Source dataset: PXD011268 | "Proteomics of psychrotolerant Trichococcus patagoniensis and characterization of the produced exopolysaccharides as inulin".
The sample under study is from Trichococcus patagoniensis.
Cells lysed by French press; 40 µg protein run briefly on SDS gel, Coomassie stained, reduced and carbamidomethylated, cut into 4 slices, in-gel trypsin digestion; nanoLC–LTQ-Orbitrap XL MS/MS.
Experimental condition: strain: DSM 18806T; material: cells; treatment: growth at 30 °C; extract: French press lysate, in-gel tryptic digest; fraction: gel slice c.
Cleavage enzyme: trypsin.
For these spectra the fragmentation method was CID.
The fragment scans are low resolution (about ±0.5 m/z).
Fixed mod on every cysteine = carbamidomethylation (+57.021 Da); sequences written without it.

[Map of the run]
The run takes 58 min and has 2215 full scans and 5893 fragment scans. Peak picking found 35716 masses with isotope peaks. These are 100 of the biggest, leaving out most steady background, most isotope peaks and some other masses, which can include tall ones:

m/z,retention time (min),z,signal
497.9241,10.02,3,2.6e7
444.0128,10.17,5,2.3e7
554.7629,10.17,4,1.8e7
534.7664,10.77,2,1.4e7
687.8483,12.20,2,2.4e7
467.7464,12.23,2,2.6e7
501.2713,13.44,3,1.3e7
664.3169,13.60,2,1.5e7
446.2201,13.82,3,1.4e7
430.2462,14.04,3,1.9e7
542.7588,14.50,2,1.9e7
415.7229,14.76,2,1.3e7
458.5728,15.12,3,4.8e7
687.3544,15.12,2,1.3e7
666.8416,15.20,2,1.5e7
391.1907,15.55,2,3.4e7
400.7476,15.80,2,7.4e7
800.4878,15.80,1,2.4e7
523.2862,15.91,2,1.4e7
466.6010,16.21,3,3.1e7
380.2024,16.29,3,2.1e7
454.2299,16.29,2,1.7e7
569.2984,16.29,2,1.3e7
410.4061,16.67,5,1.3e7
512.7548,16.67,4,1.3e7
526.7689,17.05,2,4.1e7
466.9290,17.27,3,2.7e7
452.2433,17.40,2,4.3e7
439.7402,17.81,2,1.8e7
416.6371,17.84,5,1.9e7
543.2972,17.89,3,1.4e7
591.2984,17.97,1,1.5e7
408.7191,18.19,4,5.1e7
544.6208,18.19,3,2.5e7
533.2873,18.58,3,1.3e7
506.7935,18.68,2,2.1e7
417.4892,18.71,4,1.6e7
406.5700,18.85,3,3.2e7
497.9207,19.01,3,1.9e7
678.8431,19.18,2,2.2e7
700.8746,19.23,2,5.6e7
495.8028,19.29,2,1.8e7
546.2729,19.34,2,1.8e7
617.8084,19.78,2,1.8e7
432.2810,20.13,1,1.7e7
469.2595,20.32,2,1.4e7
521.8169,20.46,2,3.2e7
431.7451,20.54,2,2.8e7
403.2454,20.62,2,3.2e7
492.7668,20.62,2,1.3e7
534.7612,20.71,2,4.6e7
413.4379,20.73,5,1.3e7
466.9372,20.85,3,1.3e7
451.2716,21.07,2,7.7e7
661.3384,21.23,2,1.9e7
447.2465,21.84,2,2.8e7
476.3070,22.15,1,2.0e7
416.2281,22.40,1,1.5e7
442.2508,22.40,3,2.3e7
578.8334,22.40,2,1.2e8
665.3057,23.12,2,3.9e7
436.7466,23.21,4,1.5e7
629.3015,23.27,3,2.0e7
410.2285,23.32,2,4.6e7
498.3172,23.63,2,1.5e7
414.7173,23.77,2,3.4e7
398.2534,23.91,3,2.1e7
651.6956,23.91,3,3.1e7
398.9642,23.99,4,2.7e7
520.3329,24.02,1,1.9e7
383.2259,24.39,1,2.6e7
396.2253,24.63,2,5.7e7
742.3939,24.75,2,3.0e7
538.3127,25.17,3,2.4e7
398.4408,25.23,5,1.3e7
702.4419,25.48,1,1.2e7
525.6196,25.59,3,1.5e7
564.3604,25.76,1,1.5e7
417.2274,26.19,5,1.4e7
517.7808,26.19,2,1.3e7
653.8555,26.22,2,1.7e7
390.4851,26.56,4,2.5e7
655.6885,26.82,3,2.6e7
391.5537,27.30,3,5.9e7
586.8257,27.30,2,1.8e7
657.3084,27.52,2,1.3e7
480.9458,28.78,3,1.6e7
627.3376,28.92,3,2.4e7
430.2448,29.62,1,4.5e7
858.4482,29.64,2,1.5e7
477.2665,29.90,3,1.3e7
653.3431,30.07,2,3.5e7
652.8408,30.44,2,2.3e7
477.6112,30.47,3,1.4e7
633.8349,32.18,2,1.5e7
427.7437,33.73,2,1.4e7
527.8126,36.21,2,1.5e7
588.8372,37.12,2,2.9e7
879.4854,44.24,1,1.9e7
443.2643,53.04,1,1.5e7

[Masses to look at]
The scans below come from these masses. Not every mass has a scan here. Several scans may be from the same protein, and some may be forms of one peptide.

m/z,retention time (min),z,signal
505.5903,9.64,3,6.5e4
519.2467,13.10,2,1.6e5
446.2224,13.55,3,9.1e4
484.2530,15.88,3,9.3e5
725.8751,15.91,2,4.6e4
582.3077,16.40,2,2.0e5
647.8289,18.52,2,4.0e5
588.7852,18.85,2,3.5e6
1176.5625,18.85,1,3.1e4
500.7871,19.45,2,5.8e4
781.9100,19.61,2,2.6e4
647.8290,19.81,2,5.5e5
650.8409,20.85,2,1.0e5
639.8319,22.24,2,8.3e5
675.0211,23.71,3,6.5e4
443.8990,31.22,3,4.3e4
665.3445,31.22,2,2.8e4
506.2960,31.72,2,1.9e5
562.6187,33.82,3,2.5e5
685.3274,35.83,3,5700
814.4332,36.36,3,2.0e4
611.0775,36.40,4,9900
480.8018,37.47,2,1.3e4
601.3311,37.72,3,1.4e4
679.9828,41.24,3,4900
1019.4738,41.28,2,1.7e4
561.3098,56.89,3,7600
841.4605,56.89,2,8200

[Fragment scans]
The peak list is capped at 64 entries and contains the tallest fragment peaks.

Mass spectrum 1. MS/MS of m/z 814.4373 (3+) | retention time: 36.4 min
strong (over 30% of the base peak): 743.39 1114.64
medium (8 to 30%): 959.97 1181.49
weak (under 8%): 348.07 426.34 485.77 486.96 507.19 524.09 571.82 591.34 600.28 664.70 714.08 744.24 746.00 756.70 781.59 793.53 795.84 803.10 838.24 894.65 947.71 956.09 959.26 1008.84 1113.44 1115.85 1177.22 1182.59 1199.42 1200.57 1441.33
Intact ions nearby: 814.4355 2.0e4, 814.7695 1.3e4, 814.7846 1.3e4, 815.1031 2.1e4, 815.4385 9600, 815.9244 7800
Candidate: VNPNVEIYALEPTDSAVLSGKPK [90%]
From: Cysteine synthase (C8U37_10336, A0A2T5IP97)
Peak annotations: 664.70 y13^2+; 743.39 y21^3+; 838.24 y16^2+; 959.97 y18^2+; 1008.84 y19^2+; 1114.64 y21^2+; 1181.49 y12-18

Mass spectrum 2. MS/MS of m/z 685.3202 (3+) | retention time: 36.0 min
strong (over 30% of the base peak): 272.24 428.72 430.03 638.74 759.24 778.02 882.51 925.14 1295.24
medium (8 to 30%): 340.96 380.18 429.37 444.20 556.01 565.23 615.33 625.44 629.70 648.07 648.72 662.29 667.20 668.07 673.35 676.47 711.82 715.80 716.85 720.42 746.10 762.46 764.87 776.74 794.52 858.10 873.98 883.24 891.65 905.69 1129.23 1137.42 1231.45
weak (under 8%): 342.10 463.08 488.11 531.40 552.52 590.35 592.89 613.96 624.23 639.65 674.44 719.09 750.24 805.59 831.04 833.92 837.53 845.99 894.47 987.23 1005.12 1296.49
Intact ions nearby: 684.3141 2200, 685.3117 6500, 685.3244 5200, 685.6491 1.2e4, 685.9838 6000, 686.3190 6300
Candidate: LICDIYM[Oxidation]PDGTPFAGDPR [99%]
From: Glutamine synthetase (C8U37_111101, A0A2T5IJL2)
Peak annotations: 272.24 y2; 380.18 y7^2+; 444.20 y4; 565.23 y11^2+; 615.33 b5; 629.70 y12-18^2+; 638.74 y12^2+; 648.72 b11^2+; 662.29 y6; 720.42 y13^2+; 750.24 a6; 759.24 y7; 776.74 y14^2+; 778.02 b6; 891.65 b16^2+; 925.14 b7; 1129.23 y11; 1137.42 b9; 1295.24 b11

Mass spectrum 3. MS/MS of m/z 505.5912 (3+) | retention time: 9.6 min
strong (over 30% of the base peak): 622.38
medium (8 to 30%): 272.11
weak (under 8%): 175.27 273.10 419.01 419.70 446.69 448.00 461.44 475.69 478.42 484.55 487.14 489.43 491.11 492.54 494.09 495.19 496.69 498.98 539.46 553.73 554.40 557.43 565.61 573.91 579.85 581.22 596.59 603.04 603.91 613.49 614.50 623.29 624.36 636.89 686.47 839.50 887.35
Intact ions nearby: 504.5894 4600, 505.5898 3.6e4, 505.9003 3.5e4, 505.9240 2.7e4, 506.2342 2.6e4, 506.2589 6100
Candidate: RQEEKTDQIDPR [90%]
From: Nucleic acid-binding protein (C8U37_101108, A0A2T5IR17)
Peak annotations: 272.11 y2; 613.49 b10-18^2+; 622.38 b10^2+

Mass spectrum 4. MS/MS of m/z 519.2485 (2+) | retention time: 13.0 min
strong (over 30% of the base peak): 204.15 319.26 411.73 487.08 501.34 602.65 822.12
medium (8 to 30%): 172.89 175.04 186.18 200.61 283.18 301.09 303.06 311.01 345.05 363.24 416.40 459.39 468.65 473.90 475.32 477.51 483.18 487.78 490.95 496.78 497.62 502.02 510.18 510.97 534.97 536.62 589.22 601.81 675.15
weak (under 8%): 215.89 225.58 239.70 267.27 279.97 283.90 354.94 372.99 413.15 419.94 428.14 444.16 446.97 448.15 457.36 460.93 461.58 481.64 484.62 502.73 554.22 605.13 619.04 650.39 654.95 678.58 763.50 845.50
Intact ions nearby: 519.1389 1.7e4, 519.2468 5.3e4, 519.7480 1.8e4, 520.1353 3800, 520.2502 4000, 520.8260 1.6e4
Candidate: TNM[Oxidation]QMLQR [99%]
From: Aspartate carbamoyltransferase (pyrB, A0A2T5IL26)
Peak annotations: 175.04 y1; 215.89 b2; 303.06 y2; 345.05 b3-18; 363.24 b3; 411.73 y6^2+; 416.40 y3; 468.65 y7^2+; 490.95 b4; 510.18 precursor-18^2+; 605.13 b5-17; 675.15 y5; 822.12 y6

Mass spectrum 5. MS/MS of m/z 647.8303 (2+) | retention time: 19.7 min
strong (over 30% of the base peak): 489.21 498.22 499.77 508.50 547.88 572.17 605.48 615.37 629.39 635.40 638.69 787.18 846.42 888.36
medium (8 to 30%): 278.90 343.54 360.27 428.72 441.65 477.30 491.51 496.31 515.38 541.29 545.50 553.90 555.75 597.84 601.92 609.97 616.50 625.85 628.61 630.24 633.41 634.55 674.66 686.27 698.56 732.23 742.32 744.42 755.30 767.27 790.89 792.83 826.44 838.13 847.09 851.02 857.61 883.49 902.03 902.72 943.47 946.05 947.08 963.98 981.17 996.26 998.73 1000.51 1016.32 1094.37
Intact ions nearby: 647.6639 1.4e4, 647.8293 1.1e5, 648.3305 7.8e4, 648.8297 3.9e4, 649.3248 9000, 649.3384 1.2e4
Candidate: M[Oxidation]MQTTNQIALK [55%]; or MM[Oxidation]QTTNQIALK [45%]
These differ only in where the modification sits.
From: Aspartate carbamoyltransferase (pyrB, A0A2T5IL26)
Peak annotations for the first candidate: 278.90 b2; 343.54 y6^2+; 508.50 y9^2+; 572.17 y5; 638.69 precursor-18^2+; 686.27 y6; 787.18 y7; 851.02 b7; 888.36 y8; 1016.32 y9

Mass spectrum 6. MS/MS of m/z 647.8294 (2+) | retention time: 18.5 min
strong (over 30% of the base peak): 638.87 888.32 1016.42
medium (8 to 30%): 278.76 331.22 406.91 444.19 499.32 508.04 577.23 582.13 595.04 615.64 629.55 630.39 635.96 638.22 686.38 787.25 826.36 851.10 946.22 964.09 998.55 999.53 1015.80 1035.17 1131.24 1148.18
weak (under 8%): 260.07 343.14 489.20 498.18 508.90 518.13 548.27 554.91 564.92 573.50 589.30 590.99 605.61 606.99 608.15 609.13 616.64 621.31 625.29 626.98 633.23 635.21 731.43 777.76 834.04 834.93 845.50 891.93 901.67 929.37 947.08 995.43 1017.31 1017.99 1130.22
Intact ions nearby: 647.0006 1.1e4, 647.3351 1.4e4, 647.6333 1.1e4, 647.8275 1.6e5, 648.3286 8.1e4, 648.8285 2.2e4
Candidate: MM[Oxidation]QTTNQIALK [85%]; or M[Oxidation]MQTTNQIALK [10%]
These differ only in where the modification sits.
From: Aspartate carbamoyltransferase (pyrB, A0A2T5IL26)
Peak annotations for the first candidate: 260.07 y2; 278.76 b2; 331.22 y3; 406.91 b3; 444.19 y4; 508.04 b4; 508.90 b4 isotope; 582.13 y10^2+; 590.99 b5-18; 609.13 b5; 638.87 precursor-18^2+; 686.38 y6; 787.25 y7; 834.04 b7-17; 851.10 b7; 888.32 y8; 946.22 b8-18; 964.09 b8; 1016.42 y9; 1035.17 b9; 1130.22 b10-18; 1131.24 b10-17; 1148.18 b10

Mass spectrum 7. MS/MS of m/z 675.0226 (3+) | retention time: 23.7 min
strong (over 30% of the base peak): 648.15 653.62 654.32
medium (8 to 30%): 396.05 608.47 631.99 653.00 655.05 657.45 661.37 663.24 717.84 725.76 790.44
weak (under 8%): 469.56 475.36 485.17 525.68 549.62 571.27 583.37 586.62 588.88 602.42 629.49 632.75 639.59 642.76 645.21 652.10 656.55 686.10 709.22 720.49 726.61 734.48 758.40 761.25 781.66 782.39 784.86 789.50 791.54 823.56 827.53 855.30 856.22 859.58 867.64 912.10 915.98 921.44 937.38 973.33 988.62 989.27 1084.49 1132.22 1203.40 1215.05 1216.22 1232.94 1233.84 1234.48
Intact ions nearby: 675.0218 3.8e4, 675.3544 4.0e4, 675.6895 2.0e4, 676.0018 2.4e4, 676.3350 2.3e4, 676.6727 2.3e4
Candidate: EALMKESAIIM[Oxidation]HPAPVNR [70%]; or EALM[Oxidation]KESAIIMHPAPVNR [25%]
These differ only in where the modification sits.
From: Aspartate carbamoyltransferase (pyrB, A0A2T5IL26)
Peak annotations for the first candidate: 396.05 y7^2+; 485.17 y4; 608.47 b11-18^2+ or y16^3+; 631.99 y17^3+; 653.62 y6; 661.37 y12^2+; 725.76 y13^2+ or b13-18^2+; 734.48 b13^2+; 789.50 b7; 790.44 y7; 791.54 y7 isotope; 912.10 y16^2+; 937.38 y8

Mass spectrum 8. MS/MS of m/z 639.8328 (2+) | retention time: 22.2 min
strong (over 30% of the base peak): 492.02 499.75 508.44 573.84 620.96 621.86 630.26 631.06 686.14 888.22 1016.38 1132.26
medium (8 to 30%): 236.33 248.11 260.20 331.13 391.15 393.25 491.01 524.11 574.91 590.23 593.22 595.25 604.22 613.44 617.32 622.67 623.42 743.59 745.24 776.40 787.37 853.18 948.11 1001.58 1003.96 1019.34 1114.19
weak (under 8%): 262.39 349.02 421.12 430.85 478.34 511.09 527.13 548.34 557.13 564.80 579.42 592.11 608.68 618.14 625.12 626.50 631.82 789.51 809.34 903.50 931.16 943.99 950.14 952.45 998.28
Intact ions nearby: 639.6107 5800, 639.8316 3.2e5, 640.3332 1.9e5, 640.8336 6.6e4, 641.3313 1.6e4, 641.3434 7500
Compared with scan 6, this peptide measures about 15.99 Da lighter. Shared peaks include scan 6's y2, y3, y6, y7, y8 and y9. Moved by the same mass: that scan's b3 to 391.15, b4 to 492.02, b5 to 593.22, b8 to 948.11, b9 to 1019.34.
Candidate: MMQTTNQIALK [99%]
From: Aspartate carbamoyltransferase (pyrB, A0A2T5IL26)
Peak annotations: 260.20 y2; 331.13 y3; 391.15 b3; 492.02 b4; 508.44 y9^2+; 593.22 b5; 631.06 precursor-18^2+; 686.14 y6; 787.37 y7; 888.22 y8; 931.16 b8-17; 948.11 b8; 998.28 y9-18; 1016.38 y9; 1019.34 b9; 1132.26 b10

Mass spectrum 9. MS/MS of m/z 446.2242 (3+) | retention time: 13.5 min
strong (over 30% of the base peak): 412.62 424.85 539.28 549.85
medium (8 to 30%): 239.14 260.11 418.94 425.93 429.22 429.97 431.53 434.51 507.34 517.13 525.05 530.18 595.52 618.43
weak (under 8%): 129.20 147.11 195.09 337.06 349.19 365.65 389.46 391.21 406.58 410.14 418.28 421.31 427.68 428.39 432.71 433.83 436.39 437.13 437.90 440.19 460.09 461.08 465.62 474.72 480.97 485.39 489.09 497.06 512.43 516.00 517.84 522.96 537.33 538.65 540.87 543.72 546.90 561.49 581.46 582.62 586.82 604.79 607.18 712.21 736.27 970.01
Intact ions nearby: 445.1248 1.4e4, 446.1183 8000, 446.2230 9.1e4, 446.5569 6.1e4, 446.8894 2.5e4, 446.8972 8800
Candidate: THKSFEM[Oxidation]AELK [99%]
From: Aspartate carbamoyltransferase (pyrB, A0A2T5IL26)
Peak annotations: 147.11 y1; 239.14 b2; 260.11 y2; 349.19 b3-18; 365.65 b6^2+; 412.62 y10^3+; 437.13 b4-17; 460.09 y4; 474.72 b8^2+; 530.18 b9-18^2+; 539.28 b9^2+; 549.85 y9^2+; 595.52 b10^2+; 607.18 y5; 618.43 y10^2+; 736.27 y6

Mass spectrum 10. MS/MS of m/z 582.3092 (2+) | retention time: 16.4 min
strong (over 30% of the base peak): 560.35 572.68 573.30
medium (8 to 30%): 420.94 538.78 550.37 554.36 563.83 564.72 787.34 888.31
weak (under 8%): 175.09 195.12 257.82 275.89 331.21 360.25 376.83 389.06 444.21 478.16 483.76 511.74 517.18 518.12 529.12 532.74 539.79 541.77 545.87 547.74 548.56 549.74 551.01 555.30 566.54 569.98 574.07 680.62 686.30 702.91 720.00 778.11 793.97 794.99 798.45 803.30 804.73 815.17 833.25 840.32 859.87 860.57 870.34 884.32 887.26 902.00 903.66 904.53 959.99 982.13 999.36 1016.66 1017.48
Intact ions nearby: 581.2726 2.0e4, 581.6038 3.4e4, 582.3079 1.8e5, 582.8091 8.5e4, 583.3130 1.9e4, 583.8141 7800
Against scan 6, this peptide measures about 131.04 Da lighter. The peaks in common include scan 6's y3, y4, y6, y7 and y8. Moved by the same mass: that scan's b3 to 275.89 (b2 here), b5 to 478.16 (b4 here), b8 to 833.25 (b7 here), b10 to 1017.48 (b9 here).
Candidate: M[Oxidation]QTTNQIALK [99%]
From: Aspartate carbamoyltransferase (pyrB, A0A2T5IL26)
Peak annotations: 275.89 b2; 331.21 y3; 444.21 y4; 478.16 b4; 554.36 y5-18; 573.30 precursor-18^2+; 686.30 y6; 787.34 y7; 815.17 b7-18; 833.25 b7; 870.34 y8-18; 887.26 b8-17; 888.31 y8; 1017.48 b9

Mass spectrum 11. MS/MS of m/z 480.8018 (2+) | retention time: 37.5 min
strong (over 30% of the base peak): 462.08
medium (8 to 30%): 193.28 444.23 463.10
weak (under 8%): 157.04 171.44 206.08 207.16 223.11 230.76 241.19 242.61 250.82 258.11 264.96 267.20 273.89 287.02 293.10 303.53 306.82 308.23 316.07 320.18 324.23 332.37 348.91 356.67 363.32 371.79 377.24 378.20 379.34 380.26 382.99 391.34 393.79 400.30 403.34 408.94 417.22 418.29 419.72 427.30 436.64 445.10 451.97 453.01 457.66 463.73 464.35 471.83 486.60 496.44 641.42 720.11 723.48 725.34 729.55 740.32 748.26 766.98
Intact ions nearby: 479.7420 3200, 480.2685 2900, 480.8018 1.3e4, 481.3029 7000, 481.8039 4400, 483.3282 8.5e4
Candidate: no confident match

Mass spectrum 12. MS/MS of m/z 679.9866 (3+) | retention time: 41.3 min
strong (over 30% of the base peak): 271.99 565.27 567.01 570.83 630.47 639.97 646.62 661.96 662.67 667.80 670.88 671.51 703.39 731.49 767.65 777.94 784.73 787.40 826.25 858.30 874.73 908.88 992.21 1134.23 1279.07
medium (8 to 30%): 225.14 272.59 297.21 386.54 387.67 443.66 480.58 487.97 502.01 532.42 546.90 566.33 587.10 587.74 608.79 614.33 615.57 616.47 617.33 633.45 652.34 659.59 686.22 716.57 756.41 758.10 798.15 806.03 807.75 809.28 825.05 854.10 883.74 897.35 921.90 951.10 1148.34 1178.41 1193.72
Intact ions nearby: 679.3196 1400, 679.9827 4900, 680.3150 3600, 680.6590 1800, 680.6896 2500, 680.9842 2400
Compared with scan 2, this peptide measures about 16.00 Da lighter. The peaks in common include that scan's b6, y2, y6 and y11^2+. Shifted by that mass, divided by the ion's charge: that scan's b11 to 1279.07, b16^2+ to 883.74, y12^2+ to 630.47.
Candidate: LICDIYMPDGTPFAGDPR [99%]
From: Glutamine synthetase (C8U37_111101, A0A2T5IJL2)
Peak annotations: 271.99 y2; 502.01 b4; 565.27 y11^2+; 587.10 a5; 630.47 y12^2+; 639.97 b11^2+; 661.96 y6; 777.94 b6; 798.15 b14^2+; 826.25 y15^2+ or b15^2+; 874.73 b16-18^2+; 883.74 b16^2+; 1178.41 b10; 1279.07 b11

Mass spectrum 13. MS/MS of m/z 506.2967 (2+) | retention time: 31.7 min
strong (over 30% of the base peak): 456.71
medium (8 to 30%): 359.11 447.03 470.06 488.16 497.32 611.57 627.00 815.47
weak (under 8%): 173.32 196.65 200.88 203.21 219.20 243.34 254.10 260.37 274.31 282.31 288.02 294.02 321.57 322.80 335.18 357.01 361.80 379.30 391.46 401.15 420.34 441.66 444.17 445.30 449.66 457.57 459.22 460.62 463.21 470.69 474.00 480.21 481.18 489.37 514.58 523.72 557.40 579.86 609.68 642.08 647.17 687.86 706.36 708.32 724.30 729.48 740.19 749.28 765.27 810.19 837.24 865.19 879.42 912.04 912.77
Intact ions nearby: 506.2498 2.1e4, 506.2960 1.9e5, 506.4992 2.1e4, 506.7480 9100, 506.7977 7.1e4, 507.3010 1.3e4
Candidate: VPGDELLLR [99%]
From: Dihydroorotate dehydrogenase B (NAD(+)), electron transfer subunit (pyrK, A0A2T5IL16)
Peak annotations: 254.10 b3; 401.15 y3; 456.71 y8^2+; 480.21 b5-18; 611.57 b6; 706.36 b7-18; 815.47 y7

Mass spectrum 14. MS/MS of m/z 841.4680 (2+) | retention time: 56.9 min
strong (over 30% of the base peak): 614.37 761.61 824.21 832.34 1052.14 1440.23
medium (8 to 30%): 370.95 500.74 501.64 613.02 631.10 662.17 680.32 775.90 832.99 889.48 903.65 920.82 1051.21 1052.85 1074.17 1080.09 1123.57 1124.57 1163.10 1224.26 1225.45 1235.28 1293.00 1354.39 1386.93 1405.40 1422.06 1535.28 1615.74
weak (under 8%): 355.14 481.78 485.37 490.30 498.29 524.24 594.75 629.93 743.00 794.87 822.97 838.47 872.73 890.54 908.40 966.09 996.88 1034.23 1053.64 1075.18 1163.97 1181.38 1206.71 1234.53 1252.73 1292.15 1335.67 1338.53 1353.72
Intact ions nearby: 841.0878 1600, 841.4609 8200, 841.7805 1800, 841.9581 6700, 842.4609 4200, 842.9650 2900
Candidate: QLSETAYQFIAGLIK [99%]
From: Glutamine synthetase (C8U37_111101, A0A2T5IJL2)
Peak annotations: 355.14 y3-18; 613.02 y11^2+ or b6-17; 614.37 y6; 761.61 y7; 832.34 precursor-18^2+; 889.48 y8; 890.54 y8 isotope; 1123.57 y10; 1181.38 b10; 1206.71 y11-18; 1234.53 b11-18; 1252.73 b11; 1335.67 y12-18; 1353.72 y12

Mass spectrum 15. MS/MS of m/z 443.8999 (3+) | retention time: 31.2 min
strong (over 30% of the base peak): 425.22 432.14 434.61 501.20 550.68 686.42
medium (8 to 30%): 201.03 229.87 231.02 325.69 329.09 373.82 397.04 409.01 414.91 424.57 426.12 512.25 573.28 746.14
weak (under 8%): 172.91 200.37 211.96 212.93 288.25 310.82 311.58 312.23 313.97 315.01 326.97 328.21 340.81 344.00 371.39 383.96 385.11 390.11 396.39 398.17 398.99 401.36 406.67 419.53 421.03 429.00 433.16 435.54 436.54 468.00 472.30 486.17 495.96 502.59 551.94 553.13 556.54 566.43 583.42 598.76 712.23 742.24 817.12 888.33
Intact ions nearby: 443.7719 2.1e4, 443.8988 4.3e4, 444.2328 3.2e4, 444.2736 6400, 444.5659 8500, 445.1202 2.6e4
Candidate: DNVLAAYEHAVK [99%]
From: S-adenosylmethionine:tRNA ribosyltransferase-isomerase (queA, A0A2T5ILH0)
Peak annotations: 211.96 b2-18; 212.93 b2-17; 229.87 b2; 329.09 b3; 373.82 y6^2+; 409.01 y7^2+; 501.20 y9^2+; 550.68 y10^2+; 746.14 y6; 888.33 y8

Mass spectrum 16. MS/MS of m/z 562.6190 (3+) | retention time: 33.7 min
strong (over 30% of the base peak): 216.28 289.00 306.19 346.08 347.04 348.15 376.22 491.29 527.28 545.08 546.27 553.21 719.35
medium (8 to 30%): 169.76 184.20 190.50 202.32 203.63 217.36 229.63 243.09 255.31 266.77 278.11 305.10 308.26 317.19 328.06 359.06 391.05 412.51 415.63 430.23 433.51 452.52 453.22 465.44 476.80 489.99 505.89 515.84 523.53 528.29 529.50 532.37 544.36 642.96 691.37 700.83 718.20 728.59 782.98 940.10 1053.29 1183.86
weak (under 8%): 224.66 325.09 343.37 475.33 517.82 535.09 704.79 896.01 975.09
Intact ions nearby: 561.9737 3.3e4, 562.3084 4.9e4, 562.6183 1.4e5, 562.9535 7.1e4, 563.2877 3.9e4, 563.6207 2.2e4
Candidate: TFDPSKTYLSLEER [99%]
From: Dihydroorotate dehydrogenase B (NAD(+)), electron transfer subunit (pyrK, A0A2T5IL16)
Peak annotations: 317.19 y5^2+; 346.08 b3-18; 505.89 y8^2+; 527.28 b9^2+; 719.35 y12^2+

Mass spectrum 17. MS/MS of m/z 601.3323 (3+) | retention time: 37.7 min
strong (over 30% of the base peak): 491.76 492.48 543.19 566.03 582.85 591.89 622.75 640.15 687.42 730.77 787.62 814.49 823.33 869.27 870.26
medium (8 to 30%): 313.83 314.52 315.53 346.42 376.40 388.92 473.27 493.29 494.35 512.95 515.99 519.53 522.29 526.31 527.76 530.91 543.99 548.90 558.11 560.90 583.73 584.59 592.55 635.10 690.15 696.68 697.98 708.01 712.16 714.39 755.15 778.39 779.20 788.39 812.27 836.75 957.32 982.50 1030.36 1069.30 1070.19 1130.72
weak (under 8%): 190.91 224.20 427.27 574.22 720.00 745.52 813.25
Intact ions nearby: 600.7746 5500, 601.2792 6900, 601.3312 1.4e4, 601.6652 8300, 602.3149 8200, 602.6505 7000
Candidate: GVANSELTPELAFKLGR [99%]
From: Phosphoglucosamine mutase (glmM, A0A2T5INY0)
Peak annotations: 346.42 y6^2+; 473.27 y4; 515.99 y9^2+; 558.11 b6; 566.03 y10^2+; 591.89 b12^2+; 622.75 y11^2+; 687.42 y12^2+; 730.77 y13^2+; 814.49 b16^2+; 823.33 y15^2+; 869.27 b9; 870.26 b9 isotope

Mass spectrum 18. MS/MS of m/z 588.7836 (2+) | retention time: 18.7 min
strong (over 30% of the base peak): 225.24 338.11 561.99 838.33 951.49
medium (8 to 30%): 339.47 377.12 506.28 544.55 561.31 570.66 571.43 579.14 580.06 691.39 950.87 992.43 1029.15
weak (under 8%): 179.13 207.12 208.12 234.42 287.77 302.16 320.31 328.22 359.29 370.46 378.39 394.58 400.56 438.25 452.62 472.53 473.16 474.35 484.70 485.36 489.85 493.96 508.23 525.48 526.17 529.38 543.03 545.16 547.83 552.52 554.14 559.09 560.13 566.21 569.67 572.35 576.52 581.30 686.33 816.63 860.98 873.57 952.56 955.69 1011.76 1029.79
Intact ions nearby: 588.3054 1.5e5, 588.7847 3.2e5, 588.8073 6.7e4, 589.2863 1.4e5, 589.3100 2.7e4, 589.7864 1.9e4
Candidate: ALLEDEEKTE [90%]
From: Nucleic acid-binding protein (C8U37_101108, A0A2T5IR17)
Peak annotations: 377.12 y3; 506.28 y4; 544.55 y9-18^2+; 992.43 y8

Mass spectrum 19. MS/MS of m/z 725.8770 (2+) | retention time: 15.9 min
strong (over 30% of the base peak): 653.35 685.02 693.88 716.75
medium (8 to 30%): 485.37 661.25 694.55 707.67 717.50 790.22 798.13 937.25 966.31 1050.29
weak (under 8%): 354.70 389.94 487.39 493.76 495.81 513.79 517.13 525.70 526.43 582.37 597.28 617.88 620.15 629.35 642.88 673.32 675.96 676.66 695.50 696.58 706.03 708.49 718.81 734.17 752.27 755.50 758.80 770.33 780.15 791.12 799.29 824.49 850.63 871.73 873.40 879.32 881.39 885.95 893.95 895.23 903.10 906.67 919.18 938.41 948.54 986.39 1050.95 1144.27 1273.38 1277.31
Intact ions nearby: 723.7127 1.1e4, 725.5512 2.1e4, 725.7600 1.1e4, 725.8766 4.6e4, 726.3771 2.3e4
Candidate: ESAIIM[Oxidation]HPAPVNR [99%]
From: Aspartate carbamoyltransferase (pyrB, A0A2T5IL26)
Peak annotations: 485.37 y4; 653.35 y6; 661.25 b6; 716.75 precursor-18^2+; 780.15 b7-18; 790.22 y7; 791.12 y7 isotope; 798.13 b7; 799.29 b7 isotope; 895.23 b8; 937.25 y8; 966.31 b9; 1050.29 y9

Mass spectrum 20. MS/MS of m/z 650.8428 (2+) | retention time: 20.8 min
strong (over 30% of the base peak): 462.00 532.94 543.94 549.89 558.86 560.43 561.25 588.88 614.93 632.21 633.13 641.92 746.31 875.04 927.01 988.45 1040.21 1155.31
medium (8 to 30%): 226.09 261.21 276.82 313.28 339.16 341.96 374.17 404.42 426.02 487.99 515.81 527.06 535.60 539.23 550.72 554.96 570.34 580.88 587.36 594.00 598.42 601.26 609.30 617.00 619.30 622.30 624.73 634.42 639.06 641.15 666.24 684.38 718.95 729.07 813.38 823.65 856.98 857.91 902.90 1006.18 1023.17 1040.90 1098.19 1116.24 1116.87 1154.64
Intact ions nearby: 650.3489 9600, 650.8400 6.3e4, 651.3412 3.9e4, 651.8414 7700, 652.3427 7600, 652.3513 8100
Candidate: LAQLEEENLNK [99%]
From: Magnesium transport protein CorA (corA, A0A2T5I9L8)
Peak annotations: 426.02 b4; 487.99 y4; 554.96 b5; 558.86 y9^2+; 594.00 y10^2+; 617.00 y5; 641.92 precursor-18^2+; 729.07 y6-17; 746.31 y6; 875.04 y7; 927.01 b8; 988.45 y8; 1023.17 b9-17; 1040.21 b9; 1116.24 y9

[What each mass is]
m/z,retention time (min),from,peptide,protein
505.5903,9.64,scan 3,RQEEKTDQIDPR,Nucleic acid-binding protein (A0A2T5IR17)
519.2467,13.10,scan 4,TNM[Oxidation]QMLQR,pyrB
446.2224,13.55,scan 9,THKSFEM[Oxidation]AELK,pyrB
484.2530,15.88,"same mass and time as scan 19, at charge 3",ESAIIM[Oxidation]HPAPVNR,pyrB
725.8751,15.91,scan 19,ESAIIM[Oxidation]HPAPVNR,pyrB
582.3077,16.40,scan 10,M[Oxidation]QTTNQIALK,pyrB
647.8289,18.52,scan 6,MM[Oxidation]QTTNQIALK (site uncertain),pyrB
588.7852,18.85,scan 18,ALLEDEEKTE,Nucleic acid-binding protein (A0A2T5IR17)
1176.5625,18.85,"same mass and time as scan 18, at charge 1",ALLEDEEKTE,Nucleic acid-binding protein (A0A2T5IR17)
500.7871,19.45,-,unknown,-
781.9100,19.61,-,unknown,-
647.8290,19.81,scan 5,M[Oxidation]MQTTNQIALK (site uncertain),pyrB
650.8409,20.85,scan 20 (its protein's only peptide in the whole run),LAQLEEENLNK,corA (rests on one peptide)
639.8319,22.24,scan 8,MMQTTNQIALK,pyrB
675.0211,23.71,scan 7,EALMKESAIIM[Oxidation]HPAPVNR (site uncertain),pyrB
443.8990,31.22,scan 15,DNVLAAYEHAVK,queA
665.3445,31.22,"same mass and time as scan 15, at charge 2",DNVLAAYEHAVK,queA
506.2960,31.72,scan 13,VPGDELLLR,pyrK
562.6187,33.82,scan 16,TFDPSKTYLSLEER,pyrK
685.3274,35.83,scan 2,LICDIYM[Oxidation]PDGTPFAGDPR,Glutamine synthetase (A0A2T5IJL2)
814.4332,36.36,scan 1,VNPNVEIYALEPTDSAVLSGKPK,Cysteine synthase (A0A2T5IP97)
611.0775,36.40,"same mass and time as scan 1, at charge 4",VNPNVEIYALEPTDSAVLSGKPK,Cysteine synthase (A0A2T5IP97)
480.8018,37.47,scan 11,unknown,-
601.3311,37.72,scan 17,GVANSELTPELAFKLGR,glmM
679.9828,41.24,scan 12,LICDIYMPDGTPFAGDPR,Glutamine synthetase (A0A2T5IJL2)
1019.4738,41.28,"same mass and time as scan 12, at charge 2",LICDIYMPDGTPFAGDPR,Glutamine synthetase (A0A2T5IJL2)
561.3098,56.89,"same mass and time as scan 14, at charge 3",QLSETAYQFIAGLIK,Glutamine synthetase (A0A2T5IJL2)
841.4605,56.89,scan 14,QLSETAYQFIAGLIK,Glutamine synthetase (A0A2T5IJL2)

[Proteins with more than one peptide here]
- Scans 2, 12 and 14: 2 peptides of Glutamine synthetase (C8U37_111101, A0A2T5IJL2). These scans cover residues 92-109 and 266-280 of its 444 residues.
- Scans 3 and 18: 2 peptides of Nucleic acid-binding protein (C8U37_101108, A0A2T5IR17). These scans cover residues 178-189 and 195-204 of its 204 residues.
- Scans 4, 5, 6, 7, 8, 9, 10 and 19: 6 peptides of Aspartate carbamoyltransferase (pyrB, A0A2T5IL26). These scans cover residues 1-11, 61-71, 177-184 and 254-271 of its 313 residues.
- Scans 13 and 16: 2 peptides of Dihydroorotate dehydrogenase B (NAD(+)), electron transfer subunit (pyrK, A0A2T5IL16). These scans cover residues 42-50 and 204-217 of its 258 residues.